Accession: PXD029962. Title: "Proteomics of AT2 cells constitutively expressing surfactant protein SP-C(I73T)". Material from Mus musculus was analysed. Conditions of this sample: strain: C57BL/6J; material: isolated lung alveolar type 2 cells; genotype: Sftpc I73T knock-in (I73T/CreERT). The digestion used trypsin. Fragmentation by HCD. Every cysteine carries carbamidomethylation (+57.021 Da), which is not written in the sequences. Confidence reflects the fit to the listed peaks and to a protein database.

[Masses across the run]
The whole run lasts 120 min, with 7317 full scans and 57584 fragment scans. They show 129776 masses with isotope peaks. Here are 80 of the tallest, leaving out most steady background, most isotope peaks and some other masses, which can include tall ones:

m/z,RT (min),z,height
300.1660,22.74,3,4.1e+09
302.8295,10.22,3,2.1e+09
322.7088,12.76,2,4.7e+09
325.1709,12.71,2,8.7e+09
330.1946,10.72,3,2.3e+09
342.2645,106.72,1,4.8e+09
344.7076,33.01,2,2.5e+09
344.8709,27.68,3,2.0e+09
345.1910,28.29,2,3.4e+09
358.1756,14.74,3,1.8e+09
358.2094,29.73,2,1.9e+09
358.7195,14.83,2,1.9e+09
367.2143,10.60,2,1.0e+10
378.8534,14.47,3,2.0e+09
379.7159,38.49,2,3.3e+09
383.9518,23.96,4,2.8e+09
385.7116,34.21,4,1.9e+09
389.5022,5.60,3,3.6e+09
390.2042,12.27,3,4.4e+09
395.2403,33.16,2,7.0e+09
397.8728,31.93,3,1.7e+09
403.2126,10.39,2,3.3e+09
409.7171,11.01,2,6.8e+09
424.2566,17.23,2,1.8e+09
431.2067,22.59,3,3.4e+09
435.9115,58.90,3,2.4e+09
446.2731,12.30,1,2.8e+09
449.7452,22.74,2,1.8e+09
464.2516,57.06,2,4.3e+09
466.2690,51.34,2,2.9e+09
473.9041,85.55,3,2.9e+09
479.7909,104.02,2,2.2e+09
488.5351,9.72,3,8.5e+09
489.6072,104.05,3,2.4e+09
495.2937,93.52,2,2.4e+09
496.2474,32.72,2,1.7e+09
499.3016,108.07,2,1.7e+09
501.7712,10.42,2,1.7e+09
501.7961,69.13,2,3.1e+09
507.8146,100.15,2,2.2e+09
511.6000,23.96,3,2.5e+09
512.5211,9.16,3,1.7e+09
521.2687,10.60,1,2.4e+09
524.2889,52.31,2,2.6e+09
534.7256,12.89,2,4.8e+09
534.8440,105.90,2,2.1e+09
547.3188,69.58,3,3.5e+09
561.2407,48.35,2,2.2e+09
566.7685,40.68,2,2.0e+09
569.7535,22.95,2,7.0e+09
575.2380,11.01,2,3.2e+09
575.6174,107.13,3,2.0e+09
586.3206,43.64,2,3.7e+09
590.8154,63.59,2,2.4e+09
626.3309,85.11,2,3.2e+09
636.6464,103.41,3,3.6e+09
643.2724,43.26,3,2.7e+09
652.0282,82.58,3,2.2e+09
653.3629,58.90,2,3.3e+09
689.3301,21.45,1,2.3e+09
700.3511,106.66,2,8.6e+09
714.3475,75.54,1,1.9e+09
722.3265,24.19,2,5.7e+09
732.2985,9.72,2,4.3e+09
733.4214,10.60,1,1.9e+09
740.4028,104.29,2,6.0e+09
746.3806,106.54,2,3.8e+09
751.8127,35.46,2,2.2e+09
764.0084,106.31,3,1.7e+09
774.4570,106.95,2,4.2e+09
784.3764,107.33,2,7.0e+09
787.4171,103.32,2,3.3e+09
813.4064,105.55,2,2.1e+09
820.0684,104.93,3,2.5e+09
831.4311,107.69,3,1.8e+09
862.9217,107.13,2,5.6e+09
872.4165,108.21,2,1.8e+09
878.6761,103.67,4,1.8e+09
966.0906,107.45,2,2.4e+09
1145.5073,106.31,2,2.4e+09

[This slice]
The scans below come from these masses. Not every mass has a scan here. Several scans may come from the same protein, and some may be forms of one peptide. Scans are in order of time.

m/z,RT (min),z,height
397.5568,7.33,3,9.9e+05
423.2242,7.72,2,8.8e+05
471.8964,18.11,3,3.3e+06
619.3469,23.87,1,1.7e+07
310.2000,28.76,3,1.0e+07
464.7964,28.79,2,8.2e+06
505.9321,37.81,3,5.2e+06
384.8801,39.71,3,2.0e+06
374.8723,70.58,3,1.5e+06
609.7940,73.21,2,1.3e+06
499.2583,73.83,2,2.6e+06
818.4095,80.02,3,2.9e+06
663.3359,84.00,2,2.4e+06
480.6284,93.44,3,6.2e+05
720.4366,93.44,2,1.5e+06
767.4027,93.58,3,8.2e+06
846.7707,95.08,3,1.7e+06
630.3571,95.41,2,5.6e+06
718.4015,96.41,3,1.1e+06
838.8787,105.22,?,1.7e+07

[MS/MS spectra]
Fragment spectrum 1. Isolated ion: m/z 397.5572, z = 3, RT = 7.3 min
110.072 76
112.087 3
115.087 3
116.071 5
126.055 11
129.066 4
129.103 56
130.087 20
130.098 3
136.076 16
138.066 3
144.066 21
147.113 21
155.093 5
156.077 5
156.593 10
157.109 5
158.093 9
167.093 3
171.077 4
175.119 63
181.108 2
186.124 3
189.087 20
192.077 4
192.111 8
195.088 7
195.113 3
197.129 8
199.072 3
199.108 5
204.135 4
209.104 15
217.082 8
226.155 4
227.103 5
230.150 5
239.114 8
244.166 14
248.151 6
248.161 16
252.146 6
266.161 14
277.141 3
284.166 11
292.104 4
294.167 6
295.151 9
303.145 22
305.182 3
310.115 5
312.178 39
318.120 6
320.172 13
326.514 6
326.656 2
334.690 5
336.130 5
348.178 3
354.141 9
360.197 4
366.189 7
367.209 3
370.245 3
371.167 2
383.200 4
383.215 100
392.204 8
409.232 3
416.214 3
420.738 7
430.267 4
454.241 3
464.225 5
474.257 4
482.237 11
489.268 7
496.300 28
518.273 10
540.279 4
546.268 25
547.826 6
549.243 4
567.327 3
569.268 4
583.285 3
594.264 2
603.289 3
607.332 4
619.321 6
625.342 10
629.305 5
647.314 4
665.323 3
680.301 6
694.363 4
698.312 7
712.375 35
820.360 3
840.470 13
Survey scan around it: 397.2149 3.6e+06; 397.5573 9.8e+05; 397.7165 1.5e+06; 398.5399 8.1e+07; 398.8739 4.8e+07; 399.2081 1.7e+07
Marked peaks: no ion series assigned
Proposed peptide: not identified
Several fragments fit a peptide of similar m/z: DTHKSEIAHR [z=3] - 175.119 = y1; 217.082 = b2; 312.178 = y2; 354.141 = b3; 383.215 = y3; 482.237 = b4; 496.300 = y4; 569.268 = b5; 625.342 = y5; 698.312 = b6; 712.375 = y6; 840.470 = y7

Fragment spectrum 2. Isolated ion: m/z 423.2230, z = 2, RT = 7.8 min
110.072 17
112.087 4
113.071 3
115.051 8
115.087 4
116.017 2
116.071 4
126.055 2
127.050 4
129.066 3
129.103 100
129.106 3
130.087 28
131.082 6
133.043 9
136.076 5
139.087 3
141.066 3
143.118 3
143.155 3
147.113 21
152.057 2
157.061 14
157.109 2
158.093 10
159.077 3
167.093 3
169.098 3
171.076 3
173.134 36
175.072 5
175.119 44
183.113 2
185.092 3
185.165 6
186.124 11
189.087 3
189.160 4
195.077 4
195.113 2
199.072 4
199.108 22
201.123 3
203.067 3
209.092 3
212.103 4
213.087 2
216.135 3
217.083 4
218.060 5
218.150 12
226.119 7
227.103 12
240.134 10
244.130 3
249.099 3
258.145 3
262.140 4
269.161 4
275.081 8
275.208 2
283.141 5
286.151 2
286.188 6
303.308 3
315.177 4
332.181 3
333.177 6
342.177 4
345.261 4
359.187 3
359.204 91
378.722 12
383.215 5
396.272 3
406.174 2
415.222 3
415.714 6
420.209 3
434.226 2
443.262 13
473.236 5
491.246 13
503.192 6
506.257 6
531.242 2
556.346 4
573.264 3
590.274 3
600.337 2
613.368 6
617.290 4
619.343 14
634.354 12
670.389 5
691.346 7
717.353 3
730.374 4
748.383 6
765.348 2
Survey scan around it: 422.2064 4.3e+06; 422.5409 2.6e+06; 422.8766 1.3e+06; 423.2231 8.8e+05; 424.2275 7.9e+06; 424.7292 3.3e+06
Marked peaks: 147.113 = y1 +K; 262.140 = y2 +D; 333.177 = y3 +A; 434.226 = y4 +T; 491.246 = y5 +G; 619.343 = y6 +K; 748.383 = y7 +E; 227.103 = b2 +PE; 129.103 = y1-H2O; 130.087 = y1-NH3; 244.130 = y2-H2O; 473.236 = y5-H2O; 730.374 = y7-H2O; 209.092 = b2-H2O; 199.108 = a2
Proposed peptide: PEKGTADK
How sure: secure
From: Large ribosomal subunit protein uL4 (Rpl4, Q9D8E6)

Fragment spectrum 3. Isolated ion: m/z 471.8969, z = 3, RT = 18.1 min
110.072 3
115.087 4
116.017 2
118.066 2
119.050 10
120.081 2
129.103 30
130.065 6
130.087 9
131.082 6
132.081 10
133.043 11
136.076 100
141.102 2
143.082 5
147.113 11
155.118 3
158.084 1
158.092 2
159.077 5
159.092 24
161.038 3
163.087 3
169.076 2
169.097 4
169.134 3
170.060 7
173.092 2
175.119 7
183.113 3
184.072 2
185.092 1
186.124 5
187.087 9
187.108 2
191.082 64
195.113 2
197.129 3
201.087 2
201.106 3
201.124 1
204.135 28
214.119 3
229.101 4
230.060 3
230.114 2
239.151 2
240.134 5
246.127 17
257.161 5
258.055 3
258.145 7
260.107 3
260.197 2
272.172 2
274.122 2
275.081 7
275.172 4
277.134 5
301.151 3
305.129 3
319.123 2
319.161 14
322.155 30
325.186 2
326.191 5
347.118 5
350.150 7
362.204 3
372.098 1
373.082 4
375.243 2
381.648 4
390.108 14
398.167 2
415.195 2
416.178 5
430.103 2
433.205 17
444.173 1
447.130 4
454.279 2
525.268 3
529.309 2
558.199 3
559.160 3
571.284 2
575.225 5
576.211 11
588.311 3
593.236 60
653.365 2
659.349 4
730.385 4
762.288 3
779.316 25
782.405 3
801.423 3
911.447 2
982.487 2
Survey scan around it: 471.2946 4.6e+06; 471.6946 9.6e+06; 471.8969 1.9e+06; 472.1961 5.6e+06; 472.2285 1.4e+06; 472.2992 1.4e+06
Marked peaks: 147.113 = y1 +K; 275.172 = y2 +Q; 362.204 = y3 +S; 525.268 = y4 +Y; 653.365 = y5 +K; 782.405 = y6 +E; 911.447 = y7 +E; 982.487 = y8 +A; 274.122 = b2 +CL; 129.103 = y1-H2O; 130.087 = y1-NH3; 257.161 = y2-H2O; 258.145 = y2-NH3; 173.092 = y3-NH3++; 133.043 = a1; 246.127 = a2; 230.114 = int(SAA); 136.076 = imm Y
Proposed peptide: CLSAAEEKYSQK
How sure: secure
From: Isoform 2 of Tropomyosin alpha-3 chain (Tpm3, P21107-2) (or a close relative)
Probable second peptide in the scan: YWCNDGK [z=2] - 204.135 = y2; 319.161 = y3; 350.150 = b2; 433.205 = y4; 593.236 = y5; 779.316 = y6

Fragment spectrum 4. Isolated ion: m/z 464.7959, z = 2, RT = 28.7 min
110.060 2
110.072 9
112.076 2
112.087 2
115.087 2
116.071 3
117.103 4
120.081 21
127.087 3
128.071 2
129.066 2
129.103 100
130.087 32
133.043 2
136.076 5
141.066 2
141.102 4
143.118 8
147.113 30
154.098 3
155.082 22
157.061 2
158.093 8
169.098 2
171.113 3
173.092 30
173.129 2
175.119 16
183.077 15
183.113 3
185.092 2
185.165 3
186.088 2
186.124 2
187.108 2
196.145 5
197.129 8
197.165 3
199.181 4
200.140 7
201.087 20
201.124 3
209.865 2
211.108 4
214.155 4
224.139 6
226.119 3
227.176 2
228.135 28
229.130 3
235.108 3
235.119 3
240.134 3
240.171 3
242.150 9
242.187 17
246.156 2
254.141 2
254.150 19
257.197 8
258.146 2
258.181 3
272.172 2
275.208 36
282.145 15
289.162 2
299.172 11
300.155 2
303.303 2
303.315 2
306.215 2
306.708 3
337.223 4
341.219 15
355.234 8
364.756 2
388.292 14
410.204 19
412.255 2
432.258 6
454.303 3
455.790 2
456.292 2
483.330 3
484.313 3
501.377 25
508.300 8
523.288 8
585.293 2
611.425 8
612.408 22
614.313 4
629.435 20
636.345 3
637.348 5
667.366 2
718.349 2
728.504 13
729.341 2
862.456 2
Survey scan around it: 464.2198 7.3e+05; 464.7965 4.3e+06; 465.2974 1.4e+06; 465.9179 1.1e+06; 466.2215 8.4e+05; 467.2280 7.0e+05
Marked peaks: 147.113 = y1 +K; 275.208 = y2 +K; 388.292 = y3 +L; 501.377 = y4 +L; 629.435 = y5 +Q; 728.504 = y6 +V; 364.756 = y6++; 201.087 = b2 +EA; 300.155 = b3 +V; 129.103 = y1-H2O; 130.087 = y1-NH3; 257.197 = y2-H2O; 258.181 = y2-NH3; 612.408 = y5-NH3; 306.708 = y5-NH3++; 183.077 = b2-H2O; 282.145 = b3-H2O; 410.204 = b4-H2O; 523.288 = b5-H2O; 173.092 = a2; 455.790 = precursor-H2O++; 299.172 = int(AVQ); 341.219 = int(VQL); 355.234 = int(QLL); 412.255 = int(AVQL); 454.303 = int(VQLL); 483.330 = int(QLLK); 456.292 = precursor-H2O++ iso1
Proposed peptide: EAVQLLKK
How sure: secure
From: Large ribosomal subunit protein uL4 (Rpl4, Q9D8E6)

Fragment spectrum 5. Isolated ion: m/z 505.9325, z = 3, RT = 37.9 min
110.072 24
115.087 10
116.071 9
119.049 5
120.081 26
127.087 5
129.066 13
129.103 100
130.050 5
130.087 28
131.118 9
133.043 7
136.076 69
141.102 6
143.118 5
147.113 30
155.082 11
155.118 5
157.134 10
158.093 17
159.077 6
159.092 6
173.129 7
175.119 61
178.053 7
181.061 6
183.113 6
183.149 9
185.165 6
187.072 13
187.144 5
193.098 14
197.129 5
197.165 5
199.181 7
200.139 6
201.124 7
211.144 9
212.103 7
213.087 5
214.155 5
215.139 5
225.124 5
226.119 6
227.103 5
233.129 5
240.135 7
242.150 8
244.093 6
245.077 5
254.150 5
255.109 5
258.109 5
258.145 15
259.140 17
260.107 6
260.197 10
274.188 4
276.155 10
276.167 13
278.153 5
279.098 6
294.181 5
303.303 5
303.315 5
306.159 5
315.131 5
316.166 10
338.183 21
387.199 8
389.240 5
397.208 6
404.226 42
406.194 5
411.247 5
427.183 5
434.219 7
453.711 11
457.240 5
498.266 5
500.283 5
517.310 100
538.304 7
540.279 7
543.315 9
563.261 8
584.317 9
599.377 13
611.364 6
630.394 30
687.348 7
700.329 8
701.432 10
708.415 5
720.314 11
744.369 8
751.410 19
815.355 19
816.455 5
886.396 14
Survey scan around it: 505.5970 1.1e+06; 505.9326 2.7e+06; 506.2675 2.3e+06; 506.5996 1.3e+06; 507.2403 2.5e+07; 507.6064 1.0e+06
Marked peaks: 175.119 = y1 +R; 276.167 = y2 +T; 404.226 = y3 +Q; 517.310 = y4 +L; 630.394 = y5 +I; 701.432 = y6 +A; 816.455 = y7 +D; 200.139 = b2 +AK; 457.240 = b5 +ADA; 700.329 = b8 +GGE; 815.355 = b9 +D; 886.396 = b10 +A; 158.093 = y1-NH3; 259.140 = y2-NH3; 387.199 = y3-NH3; 500.283 = y4-NH3; 183.113 = b2-NH3; 254.150 = b3-NH3; 127.087 = b3-H2O++; 244.093 = int(DAG); 258.109 = int(ADA); 315.131 = int(ADAG)
Proposed peptide: AKADAGGEDAILQTR
How sure: secure
From: Ubiquitin-like-conjugating enzyme ATG3 (Atg3, Q9CPX6)

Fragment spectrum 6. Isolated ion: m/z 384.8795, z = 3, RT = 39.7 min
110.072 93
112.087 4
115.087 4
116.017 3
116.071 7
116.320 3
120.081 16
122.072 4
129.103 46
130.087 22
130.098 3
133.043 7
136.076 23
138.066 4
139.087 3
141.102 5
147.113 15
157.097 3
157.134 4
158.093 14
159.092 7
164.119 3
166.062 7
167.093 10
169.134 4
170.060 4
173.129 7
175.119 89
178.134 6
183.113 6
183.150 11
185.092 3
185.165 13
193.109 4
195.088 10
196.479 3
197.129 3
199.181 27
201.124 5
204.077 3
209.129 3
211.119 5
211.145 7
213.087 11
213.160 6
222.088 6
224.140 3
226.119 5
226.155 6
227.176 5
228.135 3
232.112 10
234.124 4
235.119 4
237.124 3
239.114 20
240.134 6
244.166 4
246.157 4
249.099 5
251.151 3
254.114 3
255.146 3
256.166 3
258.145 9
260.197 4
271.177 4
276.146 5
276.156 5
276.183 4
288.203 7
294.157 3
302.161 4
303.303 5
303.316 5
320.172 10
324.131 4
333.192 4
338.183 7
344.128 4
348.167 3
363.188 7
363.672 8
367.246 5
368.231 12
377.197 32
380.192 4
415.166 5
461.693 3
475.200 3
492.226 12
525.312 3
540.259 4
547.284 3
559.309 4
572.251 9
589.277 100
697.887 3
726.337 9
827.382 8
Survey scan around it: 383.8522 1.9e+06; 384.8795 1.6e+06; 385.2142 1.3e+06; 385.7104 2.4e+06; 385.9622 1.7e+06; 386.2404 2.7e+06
Marked peaks: 175.119 = y1 +R; 246.157 = y2 +A; 377.197 = y3 +M; 492.226 = y4 +D; 589.277 = y5 +P; 726.337 = y6 +H; 363.672 = y6++; 827.382 = y7 +T; 227.176 = b2 +LL; 158.093 = y1-NH3; 475.200 = y4-NH3; 572.251 = y5-NH3; 199.181 = a2; 173.129 = int(VT-CO); 183.113 = int(VT-H2O); 185.092 = int(PD-CO); 185.165 = int(LV-CO); 201.124 = int(VT); 211.119 = int(TH-CO); 213.087 = int(PD); 213.160 = int(LV); 235.119 = int(HP); 239.114 = int(TH); 320.172 = int(VTH-H2O); 338.183 = int(VTH); 344.128 = int(PDM); 415.166 = int(PDMA); 110.072 = imm H; 112.087 = imm R-NH3
Proposed peptide: LLVTHPDMAR
How sure: secure
From: Tetratricopeptide repeat protein 12 (Ttc12, Q8BW49)

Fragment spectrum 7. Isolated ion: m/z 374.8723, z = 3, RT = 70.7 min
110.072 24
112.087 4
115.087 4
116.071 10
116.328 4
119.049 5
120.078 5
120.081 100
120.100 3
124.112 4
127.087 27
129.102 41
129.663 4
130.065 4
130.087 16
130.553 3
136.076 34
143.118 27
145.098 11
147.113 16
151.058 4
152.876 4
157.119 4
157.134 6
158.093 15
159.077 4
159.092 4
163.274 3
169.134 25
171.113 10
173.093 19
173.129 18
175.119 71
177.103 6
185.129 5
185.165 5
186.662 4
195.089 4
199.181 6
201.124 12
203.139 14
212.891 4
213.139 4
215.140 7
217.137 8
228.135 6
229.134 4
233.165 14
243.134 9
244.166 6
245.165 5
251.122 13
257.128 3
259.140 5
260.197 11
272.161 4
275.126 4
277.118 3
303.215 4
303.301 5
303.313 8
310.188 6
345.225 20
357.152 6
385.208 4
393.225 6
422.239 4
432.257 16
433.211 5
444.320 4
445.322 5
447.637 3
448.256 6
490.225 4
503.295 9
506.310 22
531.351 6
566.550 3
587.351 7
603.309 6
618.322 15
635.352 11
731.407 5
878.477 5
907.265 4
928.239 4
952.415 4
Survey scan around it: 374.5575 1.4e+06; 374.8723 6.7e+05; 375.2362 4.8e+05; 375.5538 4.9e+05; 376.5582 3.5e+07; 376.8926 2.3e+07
Marked peaks: 147.113 = y1 +K; 303.215 = y2 +R; 432.257 = y3 +E; 503.295 = y4 +A; 618.322 = y5 +D; 731.407 = y6 +L; 878.477 = y7 +F; 129.102 = y1-H2O; 130.087 = y1-NH3; 217.137 = a2; 112.087 = imm R-NH3; 120.081 = imm F
Proposed peptide: LMFLDAERK
How sure: secure
From: Mechanosensitive cation channel TMEM63B (Tmem63b, Q3TWI9)

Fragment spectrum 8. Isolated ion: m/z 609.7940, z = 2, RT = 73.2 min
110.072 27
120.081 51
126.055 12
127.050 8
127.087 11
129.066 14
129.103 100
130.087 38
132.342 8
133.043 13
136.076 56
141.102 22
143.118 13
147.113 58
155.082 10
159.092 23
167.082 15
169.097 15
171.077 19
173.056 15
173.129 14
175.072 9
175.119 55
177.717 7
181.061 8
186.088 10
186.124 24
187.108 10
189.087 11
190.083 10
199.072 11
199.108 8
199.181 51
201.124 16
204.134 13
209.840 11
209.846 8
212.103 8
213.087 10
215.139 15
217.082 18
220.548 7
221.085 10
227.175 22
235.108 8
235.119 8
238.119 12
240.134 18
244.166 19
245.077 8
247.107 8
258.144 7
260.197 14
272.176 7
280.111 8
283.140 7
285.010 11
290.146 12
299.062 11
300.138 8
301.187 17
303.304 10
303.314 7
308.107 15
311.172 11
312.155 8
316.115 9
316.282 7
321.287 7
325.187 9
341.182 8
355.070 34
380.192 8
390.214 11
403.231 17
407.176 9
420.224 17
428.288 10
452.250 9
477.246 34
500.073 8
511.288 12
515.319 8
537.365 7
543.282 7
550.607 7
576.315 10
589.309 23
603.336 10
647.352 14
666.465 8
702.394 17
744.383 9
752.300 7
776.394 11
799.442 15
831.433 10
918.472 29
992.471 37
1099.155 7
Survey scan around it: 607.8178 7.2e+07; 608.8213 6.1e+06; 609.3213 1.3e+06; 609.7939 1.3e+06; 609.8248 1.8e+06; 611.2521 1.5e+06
Marked peaks: 175.119 = y1 +R; 290.146 = y2 +D; 403.231 = y3 +I; 589.309 = y4 +W; 702.394 = y5 +L; 831.433 = y6 +E; 918.472 = y7 +S; 173.056 = b2 +DG; 159.092 = imm W
Proposed peptide: DGQSELWIDR
How sure: probable
From: Uncharacterized protein C1orf87 homolog (Gm12695, A2AGB2)

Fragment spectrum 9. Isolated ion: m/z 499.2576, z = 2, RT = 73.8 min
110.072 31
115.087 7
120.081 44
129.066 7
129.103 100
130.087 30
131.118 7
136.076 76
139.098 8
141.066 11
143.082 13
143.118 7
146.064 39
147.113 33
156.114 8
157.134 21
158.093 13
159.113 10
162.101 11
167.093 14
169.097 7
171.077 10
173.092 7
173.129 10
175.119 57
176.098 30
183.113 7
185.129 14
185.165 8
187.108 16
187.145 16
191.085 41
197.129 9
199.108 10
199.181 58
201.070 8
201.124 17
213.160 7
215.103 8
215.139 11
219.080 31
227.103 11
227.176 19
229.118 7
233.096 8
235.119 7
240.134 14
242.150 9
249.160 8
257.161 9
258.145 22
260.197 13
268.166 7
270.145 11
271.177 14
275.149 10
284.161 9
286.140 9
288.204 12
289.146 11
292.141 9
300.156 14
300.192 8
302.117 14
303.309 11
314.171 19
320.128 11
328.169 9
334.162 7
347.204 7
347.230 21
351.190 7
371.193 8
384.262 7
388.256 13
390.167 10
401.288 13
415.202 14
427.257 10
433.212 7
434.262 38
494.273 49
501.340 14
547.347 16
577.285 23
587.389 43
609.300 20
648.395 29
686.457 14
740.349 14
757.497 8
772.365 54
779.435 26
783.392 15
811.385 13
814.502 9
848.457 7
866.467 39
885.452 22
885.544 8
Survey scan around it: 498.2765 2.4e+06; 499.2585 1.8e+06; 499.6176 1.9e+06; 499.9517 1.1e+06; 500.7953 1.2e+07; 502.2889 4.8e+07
Marked peaks: 147.113 = y1 +K; 260.197 = y2 +L; 347.230 = y3 +S; 434.262 = y4 +S; 547.347 = y5 +L; 648.395 = y6 +T; 779.435 = y7 +M; 866.467 = y8 +S; 219.080 = b2 +MS; 129.103 = y1-H2O; 130.087 = y1-NH3; 848.457 = y8-H2O; 201.070 = b2-H2O; 191.085 = a2
Proposed peptide: MSMTLSSLK
How sure: secure
From: Cytosolic phospholipase A2 (Pla2g4a, P47713)

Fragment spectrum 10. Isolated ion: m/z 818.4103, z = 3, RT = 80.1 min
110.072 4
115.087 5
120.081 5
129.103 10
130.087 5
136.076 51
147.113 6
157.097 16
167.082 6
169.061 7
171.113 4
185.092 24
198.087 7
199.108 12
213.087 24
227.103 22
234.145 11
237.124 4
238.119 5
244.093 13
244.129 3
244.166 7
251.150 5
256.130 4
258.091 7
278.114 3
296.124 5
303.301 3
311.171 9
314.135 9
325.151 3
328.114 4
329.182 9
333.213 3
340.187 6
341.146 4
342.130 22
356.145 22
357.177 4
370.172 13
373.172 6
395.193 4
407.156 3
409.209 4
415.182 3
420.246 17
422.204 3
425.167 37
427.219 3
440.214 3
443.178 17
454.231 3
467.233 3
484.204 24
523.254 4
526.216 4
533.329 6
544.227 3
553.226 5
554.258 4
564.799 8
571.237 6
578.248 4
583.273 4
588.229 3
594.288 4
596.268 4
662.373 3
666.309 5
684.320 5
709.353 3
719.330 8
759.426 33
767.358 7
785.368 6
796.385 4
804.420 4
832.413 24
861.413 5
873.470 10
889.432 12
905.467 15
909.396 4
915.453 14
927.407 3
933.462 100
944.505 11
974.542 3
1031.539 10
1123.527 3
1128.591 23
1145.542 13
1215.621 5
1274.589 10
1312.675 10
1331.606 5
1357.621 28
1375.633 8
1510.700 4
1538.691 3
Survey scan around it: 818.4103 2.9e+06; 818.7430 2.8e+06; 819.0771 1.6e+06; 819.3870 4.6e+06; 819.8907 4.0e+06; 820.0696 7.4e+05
Marked peaks: 147.113 = y1 +K; 234.145 = y2 +S; 333.213 = y3 +V; 420.246 = y4 +S; 533.329 = y5 +I; 662.373 = y6 +E; 759.426 = y7 +P; 873.470 = y8 +N; 944.505 = y9 +A; 1031.539 = y10 +S; 1128.591 = y11 +P; 564.799 = y11++; 1215.621 = y12 +S; 1312.675 = y13 +P; 244.093 = b3 +EGG; 357.177 = b4 +L; 454.231 = b5 +P; 583.273 = b6 +E; 927.407 = b9 +EQS; 129.103 = y1-H2O; 130.087 = y1-NH3; 169.061 = b2-H2O; 909.396 = b9-H2O; 1123.527 = b11-H2O; 329.182 = a4; 238.119 = int(PSA-H2O); 256.130 = int(PSA); 340.187 = int(LPE); 341.146 = int(NPE); 356.145 = int(PEE); 370.172 = int(PSAN); 427.219 = int(PEIS); 440.214 = int(PSPSA); 484.204 = int(PEEQ); 554.258 = int(PSPSAN); 571.237 = int(PEEQS); 596.268 = int(PSANPE); 684.320 = int(PEEQSL)
Proposed peptide: EGGLPEEQSLTPSPSANPEISVSK
How sure: secure
From: LIM and calponin homology domains-containing protein 1 (Limch1, Q3UH68)

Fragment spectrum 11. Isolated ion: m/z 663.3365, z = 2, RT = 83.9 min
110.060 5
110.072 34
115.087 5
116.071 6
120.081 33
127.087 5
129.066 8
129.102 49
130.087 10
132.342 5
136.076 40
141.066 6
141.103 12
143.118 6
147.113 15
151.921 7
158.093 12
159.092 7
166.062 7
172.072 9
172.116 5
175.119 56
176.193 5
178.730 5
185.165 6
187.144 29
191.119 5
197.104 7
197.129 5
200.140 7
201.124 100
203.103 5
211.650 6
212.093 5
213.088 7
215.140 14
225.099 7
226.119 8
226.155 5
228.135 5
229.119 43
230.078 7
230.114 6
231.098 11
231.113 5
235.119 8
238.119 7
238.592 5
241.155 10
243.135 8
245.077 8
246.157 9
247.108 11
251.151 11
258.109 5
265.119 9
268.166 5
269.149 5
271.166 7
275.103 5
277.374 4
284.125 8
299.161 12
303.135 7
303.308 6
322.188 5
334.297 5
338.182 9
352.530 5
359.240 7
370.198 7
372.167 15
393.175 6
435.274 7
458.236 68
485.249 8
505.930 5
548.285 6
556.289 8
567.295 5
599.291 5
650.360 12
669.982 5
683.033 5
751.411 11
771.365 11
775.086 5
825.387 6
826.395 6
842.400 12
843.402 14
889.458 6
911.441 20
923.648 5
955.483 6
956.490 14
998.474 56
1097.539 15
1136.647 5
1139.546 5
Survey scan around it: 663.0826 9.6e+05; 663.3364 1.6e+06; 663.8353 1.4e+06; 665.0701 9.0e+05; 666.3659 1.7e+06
Marked peaks: 175.119 = y1 +R; 246.157 = y2 +A; 359.240 = y3 +L; 650.360 = y5 +YQ; 751.411 = y6 +T; 911.441 = y7 +C; 998.474 = y8 +S; 1097.539 = y9 +V; 229.119 = b2 +DL; 158.093 = y1-NH3; 201.124 = a2; 393.175 = int(TYQ); 136.076 = imm Y
Proposed peptide: DLVSCTYQLAR
How sure: probable
From: Fibroblast growth factor receptor 2 (Fgfr2, P21803)

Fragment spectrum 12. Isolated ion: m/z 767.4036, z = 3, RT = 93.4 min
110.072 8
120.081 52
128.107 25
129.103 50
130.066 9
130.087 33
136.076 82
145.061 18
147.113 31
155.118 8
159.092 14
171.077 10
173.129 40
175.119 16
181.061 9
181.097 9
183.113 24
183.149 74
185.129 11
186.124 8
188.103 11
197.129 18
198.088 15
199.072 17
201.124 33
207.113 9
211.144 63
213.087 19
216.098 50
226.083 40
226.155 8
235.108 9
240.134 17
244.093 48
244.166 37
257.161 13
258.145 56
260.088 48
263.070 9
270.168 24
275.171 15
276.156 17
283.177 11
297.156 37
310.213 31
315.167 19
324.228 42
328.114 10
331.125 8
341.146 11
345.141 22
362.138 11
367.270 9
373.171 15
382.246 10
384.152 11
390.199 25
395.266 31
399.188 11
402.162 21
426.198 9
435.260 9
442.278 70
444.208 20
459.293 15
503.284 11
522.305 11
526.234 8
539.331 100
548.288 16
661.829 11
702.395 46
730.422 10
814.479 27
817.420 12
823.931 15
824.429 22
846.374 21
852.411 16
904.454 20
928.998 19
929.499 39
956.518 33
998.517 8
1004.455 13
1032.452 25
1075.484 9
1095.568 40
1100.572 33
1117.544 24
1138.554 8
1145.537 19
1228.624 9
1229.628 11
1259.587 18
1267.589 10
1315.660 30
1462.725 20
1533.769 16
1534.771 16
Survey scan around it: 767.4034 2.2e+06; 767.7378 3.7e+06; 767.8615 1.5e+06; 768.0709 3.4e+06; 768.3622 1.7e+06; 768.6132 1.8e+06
Marked peaks: 147.113 = y1 +K; 275.171 = y2 +Q; 459.293 = y4 +AL; 730.422 = y6 +RD; 956.518 = y8 +PE; 1100.572 = y10 +GS; 1228.624 = y11 +Q; 1315.660 = y12 +S; 1462.725 = y13 +F; 1533.769 = y14 +A; 823.931 = y15++ +L; 928.998 = y17++ +PI; 201.124 = b2 +VT; 315.167 = b3 +N; 444.208 = b4 +E; 129.103 = y1-H2O; 130.087 = y1-NH3; 257.161 = y2-H2O; 258.145 = y2-NH3; 183.113 = b2-H2O; 297.156 = b3-H2O; 426.198 = b4-H2O; 173.129 = a2; 324.228 = int(PIL); 341.146 = int(NEP); 345.141 = int(TNE); 395.266 = int(PILA); 120.081 = imm F; 824.429 = y15++ iso1; 929.499 = y17++ iso1; 1229.628 = y11 iso1; 1534.771 = y14 iso1
Proposed peptide: VTNEPILAFSQGSPERDALQK
How sure: secure
From: Delta-1-pyrroline-5-carboxylate dehydrogenase, mitochondrial (Aldh4a1, Q8CHT0)

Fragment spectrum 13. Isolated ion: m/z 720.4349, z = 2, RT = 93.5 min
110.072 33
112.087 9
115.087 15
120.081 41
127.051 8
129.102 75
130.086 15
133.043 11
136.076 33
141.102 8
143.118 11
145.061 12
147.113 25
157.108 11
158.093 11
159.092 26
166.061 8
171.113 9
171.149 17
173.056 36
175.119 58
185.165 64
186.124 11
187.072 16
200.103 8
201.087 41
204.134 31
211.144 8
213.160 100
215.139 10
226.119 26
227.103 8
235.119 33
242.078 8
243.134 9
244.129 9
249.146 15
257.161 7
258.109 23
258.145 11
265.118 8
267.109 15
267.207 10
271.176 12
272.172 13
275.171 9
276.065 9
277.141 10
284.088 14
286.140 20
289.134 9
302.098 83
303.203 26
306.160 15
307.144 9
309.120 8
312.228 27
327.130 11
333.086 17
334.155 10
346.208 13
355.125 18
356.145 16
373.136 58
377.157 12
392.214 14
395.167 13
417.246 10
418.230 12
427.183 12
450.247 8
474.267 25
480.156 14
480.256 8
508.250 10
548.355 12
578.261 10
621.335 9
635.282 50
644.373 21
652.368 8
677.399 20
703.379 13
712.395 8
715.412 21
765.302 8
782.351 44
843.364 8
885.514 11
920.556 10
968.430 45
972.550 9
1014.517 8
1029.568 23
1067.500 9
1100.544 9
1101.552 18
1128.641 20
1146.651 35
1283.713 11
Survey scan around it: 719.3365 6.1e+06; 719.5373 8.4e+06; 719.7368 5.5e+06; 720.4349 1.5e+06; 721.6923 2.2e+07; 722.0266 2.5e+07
Marked peaks: 147.113 = y1 +K; 275.171 = y2 +Q; 346.208 = y3 +A; 417.246 = y4 +A; 474.267 = y5 +G; 644.373 = y7 +GL; 715.412 = y8 +A; 885.514 = y10 +GI; 972.550 = y11 +S; 1029.568 = y12 +G; 1128.641 = y13 +V; 213.160 = b2 +VL; 312.228 = b3 +V; 129.102 = y1-H2O; 130.086 = y1-NH3; 257.161 = y2-H2O; 258.145 = y2-NH3; 185.165 = a2; 200.103 = int(GAA); 226.119 = int(VGS-H2O); 244.129 = int(VGS)
Proposed peptide: VLVVGSGIAGLGAAQK
How sure: secure
From: Peroxisomal N(1)-acetyl-spermine/spermidine oxidase (Paox, Q8C0L6)
Probable second peptide in the scan: DGEAVWFGCDVGK [z=2] - 173.056 = b2; 204.134 = y2; 302.098 = b3; 303.203 = y3; 373.136 = b4; 418.230 = y4; 578.261 = y5; 635.282 = y6; 782.351 = y7; 968.430 = y8; 1067.500 = y9

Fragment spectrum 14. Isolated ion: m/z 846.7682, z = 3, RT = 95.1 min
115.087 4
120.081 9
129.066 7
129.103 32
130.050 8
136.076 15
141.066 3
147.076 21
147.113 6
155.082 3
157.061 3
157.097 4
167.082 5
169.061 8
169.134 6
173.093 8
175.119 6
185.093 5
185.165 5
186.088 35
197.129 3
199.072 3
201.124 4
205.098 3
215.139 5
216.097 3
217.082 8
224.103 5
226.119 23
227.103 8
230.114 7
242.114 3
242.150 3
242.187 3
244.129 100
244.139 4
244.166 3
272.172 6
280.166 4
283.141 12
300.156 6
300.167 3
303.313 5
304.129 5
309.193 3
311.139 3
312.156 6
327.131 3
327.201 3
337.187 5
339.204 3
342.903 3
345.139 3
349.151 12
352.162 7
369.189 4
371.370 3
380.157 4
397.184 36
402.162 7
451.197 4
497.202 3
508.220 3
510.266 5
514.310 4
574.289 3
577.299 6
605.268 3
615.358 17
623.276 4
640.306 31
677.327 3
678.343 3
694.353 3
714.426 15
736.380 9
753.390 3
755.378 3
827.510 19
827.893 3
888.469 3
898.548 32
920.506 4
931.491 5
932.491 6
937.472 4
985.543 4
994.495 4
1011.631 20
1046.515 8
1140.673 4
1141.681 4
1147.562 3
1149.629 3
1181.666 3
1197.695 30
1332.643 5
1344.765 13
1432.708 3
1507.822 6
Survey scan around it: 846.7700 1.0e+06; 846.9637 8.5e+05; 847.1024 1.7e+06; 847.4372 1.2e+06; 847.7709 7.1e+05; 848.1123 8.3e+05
Marked peaks: 147.076 = y1 +Q; 244.129 = y2 +P; 640.306 = y6; 753.390 = y7 +L; 937.472 = y9 +PS; 994.495 = y10 +G; 242.187 = b2 +KL; 577.299 = b5 +GYD; 678.343 = b6 +T; 931.491 = b9 +GPV; 1046.515 = b10 +D; 1147.562 = b11 +T; 574.289 = b11++; 1332.643 = b13 +QG; 129.066 = y1-H2O; 130.050 = y1-NH3; 226.119 = y2-H2O; 227.103 = y2-NH3; 397.184 = y4-H2O; 623.276 = y6-NH3; 224.103 = int(GPS-H2O); 242.114 = int(GPS); 283.141 = int(PQG); 312.156 = int(PVD); 327.131 = int(DTQ-H2O); 327.201 = int(GVLG); 339.204 = int(LPQ); 345.139 = int(DTQ); 402.162 = int(DTQG); 136.076 = imm Y; 932.491 = b9 iso1
Proposed peptide: KLGYDTGPVDTQGVLGPSLPQGNPQ
How sure: secure
From: B9 domain-containing protein 1 (B9d1, Q9R1S0)

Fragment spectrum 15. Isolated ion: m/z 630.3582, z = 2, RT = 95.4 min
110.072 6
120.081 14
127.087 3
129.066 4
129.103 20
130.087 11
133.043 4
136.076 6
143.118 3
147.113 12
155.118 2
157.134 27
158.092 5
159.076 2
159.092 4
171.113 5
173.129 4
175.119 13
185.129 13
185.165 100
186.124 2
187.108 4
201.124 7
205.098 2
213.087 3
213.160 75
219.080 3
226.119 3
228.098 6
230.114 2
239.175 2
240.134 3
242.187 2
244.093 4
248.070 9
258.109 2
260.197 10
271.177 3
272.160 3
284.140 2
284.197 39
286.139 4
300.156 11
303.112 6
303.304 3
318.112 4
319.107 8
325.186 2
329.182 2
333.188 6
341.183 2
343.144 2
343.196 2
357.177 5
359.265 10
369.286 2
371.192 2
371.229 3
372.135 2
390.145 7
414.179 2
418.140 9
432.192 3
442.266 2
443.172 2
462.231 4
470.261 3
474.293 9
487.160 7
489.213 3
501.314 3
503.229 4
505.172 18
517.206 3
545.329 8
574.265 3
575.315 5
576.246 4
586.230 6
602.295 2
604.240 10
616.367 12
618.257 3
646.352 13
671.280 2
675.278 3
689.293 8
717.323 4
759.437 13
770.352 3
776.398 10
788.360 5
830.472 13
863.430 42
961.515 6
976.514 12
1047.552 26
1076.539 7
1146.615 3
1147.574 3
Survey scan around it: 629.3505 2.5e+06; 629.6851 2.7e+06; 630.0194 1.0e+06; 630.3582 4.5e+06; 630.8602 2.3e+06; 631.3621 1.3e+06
Marked peaks: 147.113 = y1 +K; 260.197 = y2 +L; 359.265 = y3 +V; 474.293 = y4 +D; 545.329 = y5 +A; 616.367 = y6 +A; 776.398 = y7 +C; 863.430 = y8 +S; 976.514 = y9 +I; 1047.552 = y10 +A; 1146.615 = y11 +V; 213.160 = b2 +IV; 284.197 = b3 +A; 129.103 = y1-H2O; 130.087 = y1-NH3; 242.187 = y2-H2O; 185.165 = a2; 143.118 = int(VA-CO); 171.113 = int(VA); 173.129 = int(IS-CO); 201.124 = int(IS); 248.070 = int(SC); 258.109 = int(AAD); 272.160 = int(AIS); 286.139 = int(ADV); 303.112 = int(CAA); 319.107 = int(SCA); 357.177 = int(AADV); 371.229 = int(VAIS); 390.145 = int(SCAA); 418.140 = int(CAAD); 432.192 = int(AISC); 133.043 = imm C(cam)
Proposed peptide: IVAISCAADVLK
How sure: secure
From: Proteasome adapter and scaffold protein ECM29 (Ecpas, Q6PDI5)
Probable second peptide in the scan: LADMALALESAR [z=2] - 175.119 = y1; 185.129 = b2; 300.156 = b3; 333.188 = y3; 462.231 = y4; 575.315 = y5; 646.352 = y6; 759.437 = y7; 830.472 = y8; 961.515 = y9; 1076.539 = y10; 1147.574 = y11

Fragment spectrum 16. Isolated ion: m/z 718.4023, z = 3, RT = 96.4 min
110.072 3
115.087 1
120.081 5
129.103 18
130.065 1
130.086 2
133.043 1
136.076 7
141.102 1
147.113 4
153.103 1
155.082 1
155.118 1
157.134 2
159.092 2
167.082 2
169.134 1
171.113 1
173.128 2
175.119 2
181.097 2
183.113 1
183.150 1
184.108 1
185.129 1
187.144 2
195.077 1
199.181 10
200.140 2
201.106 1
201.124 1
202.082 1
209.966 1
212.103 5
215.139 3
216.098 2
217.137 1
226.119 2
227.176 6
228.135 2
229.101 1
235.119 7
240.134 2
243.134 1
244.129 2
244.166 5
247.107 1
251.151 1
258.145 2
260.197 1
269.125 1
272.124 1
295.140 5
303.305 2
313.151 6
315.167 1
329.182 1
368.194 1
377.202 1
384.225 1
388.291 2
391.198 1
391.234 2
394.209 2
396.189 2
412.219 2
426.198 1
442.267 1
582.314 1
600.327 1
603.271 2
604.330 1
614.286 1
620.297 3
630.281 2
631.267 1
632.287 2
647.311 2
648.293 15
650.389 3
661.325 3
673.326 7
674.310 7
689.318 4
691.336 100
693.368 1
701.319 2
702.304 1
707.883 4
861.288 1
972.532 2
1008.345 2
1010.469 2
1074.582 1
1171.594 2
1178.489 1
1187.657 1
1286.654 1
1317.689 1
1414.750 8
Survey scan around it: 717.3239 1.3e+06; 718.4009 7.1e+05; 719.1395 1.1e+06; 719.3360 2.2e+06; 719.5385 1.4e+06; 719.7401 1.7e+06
Marked peaks: 147.113 = y1 +K; 244.166 = y2 +P; 972.532 = y8; 1317.689 = y11 +MLT; 1414.750 = y12 +P; 707.883 = y12++; 227.176 = b2 +II; 129.103 = y1-H2O; 130.086 = y1-NH3; 199.181 = a2; 136.076 = imm Y
Proposed peptide: IITPNTVPMLTPRPYSQPK
How sure: uncertain
From: LIM and calponin homology domains-containing protein 1 (Limch1, Q3UH68), if the peptide is right

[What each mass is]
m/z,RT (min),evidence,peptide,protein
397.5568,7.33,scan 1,unlabelled,-
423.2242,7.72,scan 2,PEKGTADK,Rpl4
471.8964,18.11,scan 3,CLSAAEEKYSQK,Tpm3 (or a close relative)
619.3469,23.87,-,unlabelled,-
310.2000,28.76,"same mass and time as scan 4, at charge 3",EAVQLLKK,Rpl4
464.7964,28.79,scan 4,EAVQLLKK,Rpl4
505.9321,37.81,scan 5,AKADAGGEDAILQTR,Atg3
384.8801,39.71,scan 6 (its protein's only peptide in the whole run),LLVTHPDMAR,Ttc12 (rests on one peptide)
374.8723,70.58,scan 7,LMFLDAERK,Tmem63b
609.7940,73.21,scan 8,DGQSELWIDR,Gm12695
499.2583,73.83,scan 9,MSMTLSSLK,Pla2g4a
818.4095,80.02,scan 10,EGGLPEEQSLTPSPSANPEISVSK,Limch1
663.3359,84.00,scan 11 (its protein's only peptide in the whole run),DLVSCTYQLAR,Fgfr2 (rests on one peptide)
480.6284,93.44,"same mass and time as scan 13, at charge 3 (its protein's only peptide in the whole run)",VLVVGSGIAGLGAAQK,Paox (rests on one peptide)
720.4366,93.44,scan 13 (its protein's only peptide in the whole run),VLVVGSGIAGLGAAQK,Paox (rests on one peptide)
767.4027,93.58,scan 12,VTNEPILAFSQGSPERDALQK,Aldh4a1
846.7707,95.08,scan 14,KLGYDTGPVDTQGVLGPSLPQGNPQ,B9d1
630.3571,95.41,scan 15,IVAISCAADVLK,Ecpas
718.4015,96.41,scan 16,IITPNTVPMLTPRPYSQPK (only a guess),"Limch1, if the peptide is right"
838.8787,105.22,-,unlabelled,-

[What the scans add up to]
- Scans 2 and 4: 2 peptides of Large ribosomal subunit protein uL4 (Rpl4, Q9D8E6). These scans cover residues 166-173 and 370-377 of its 419 residues.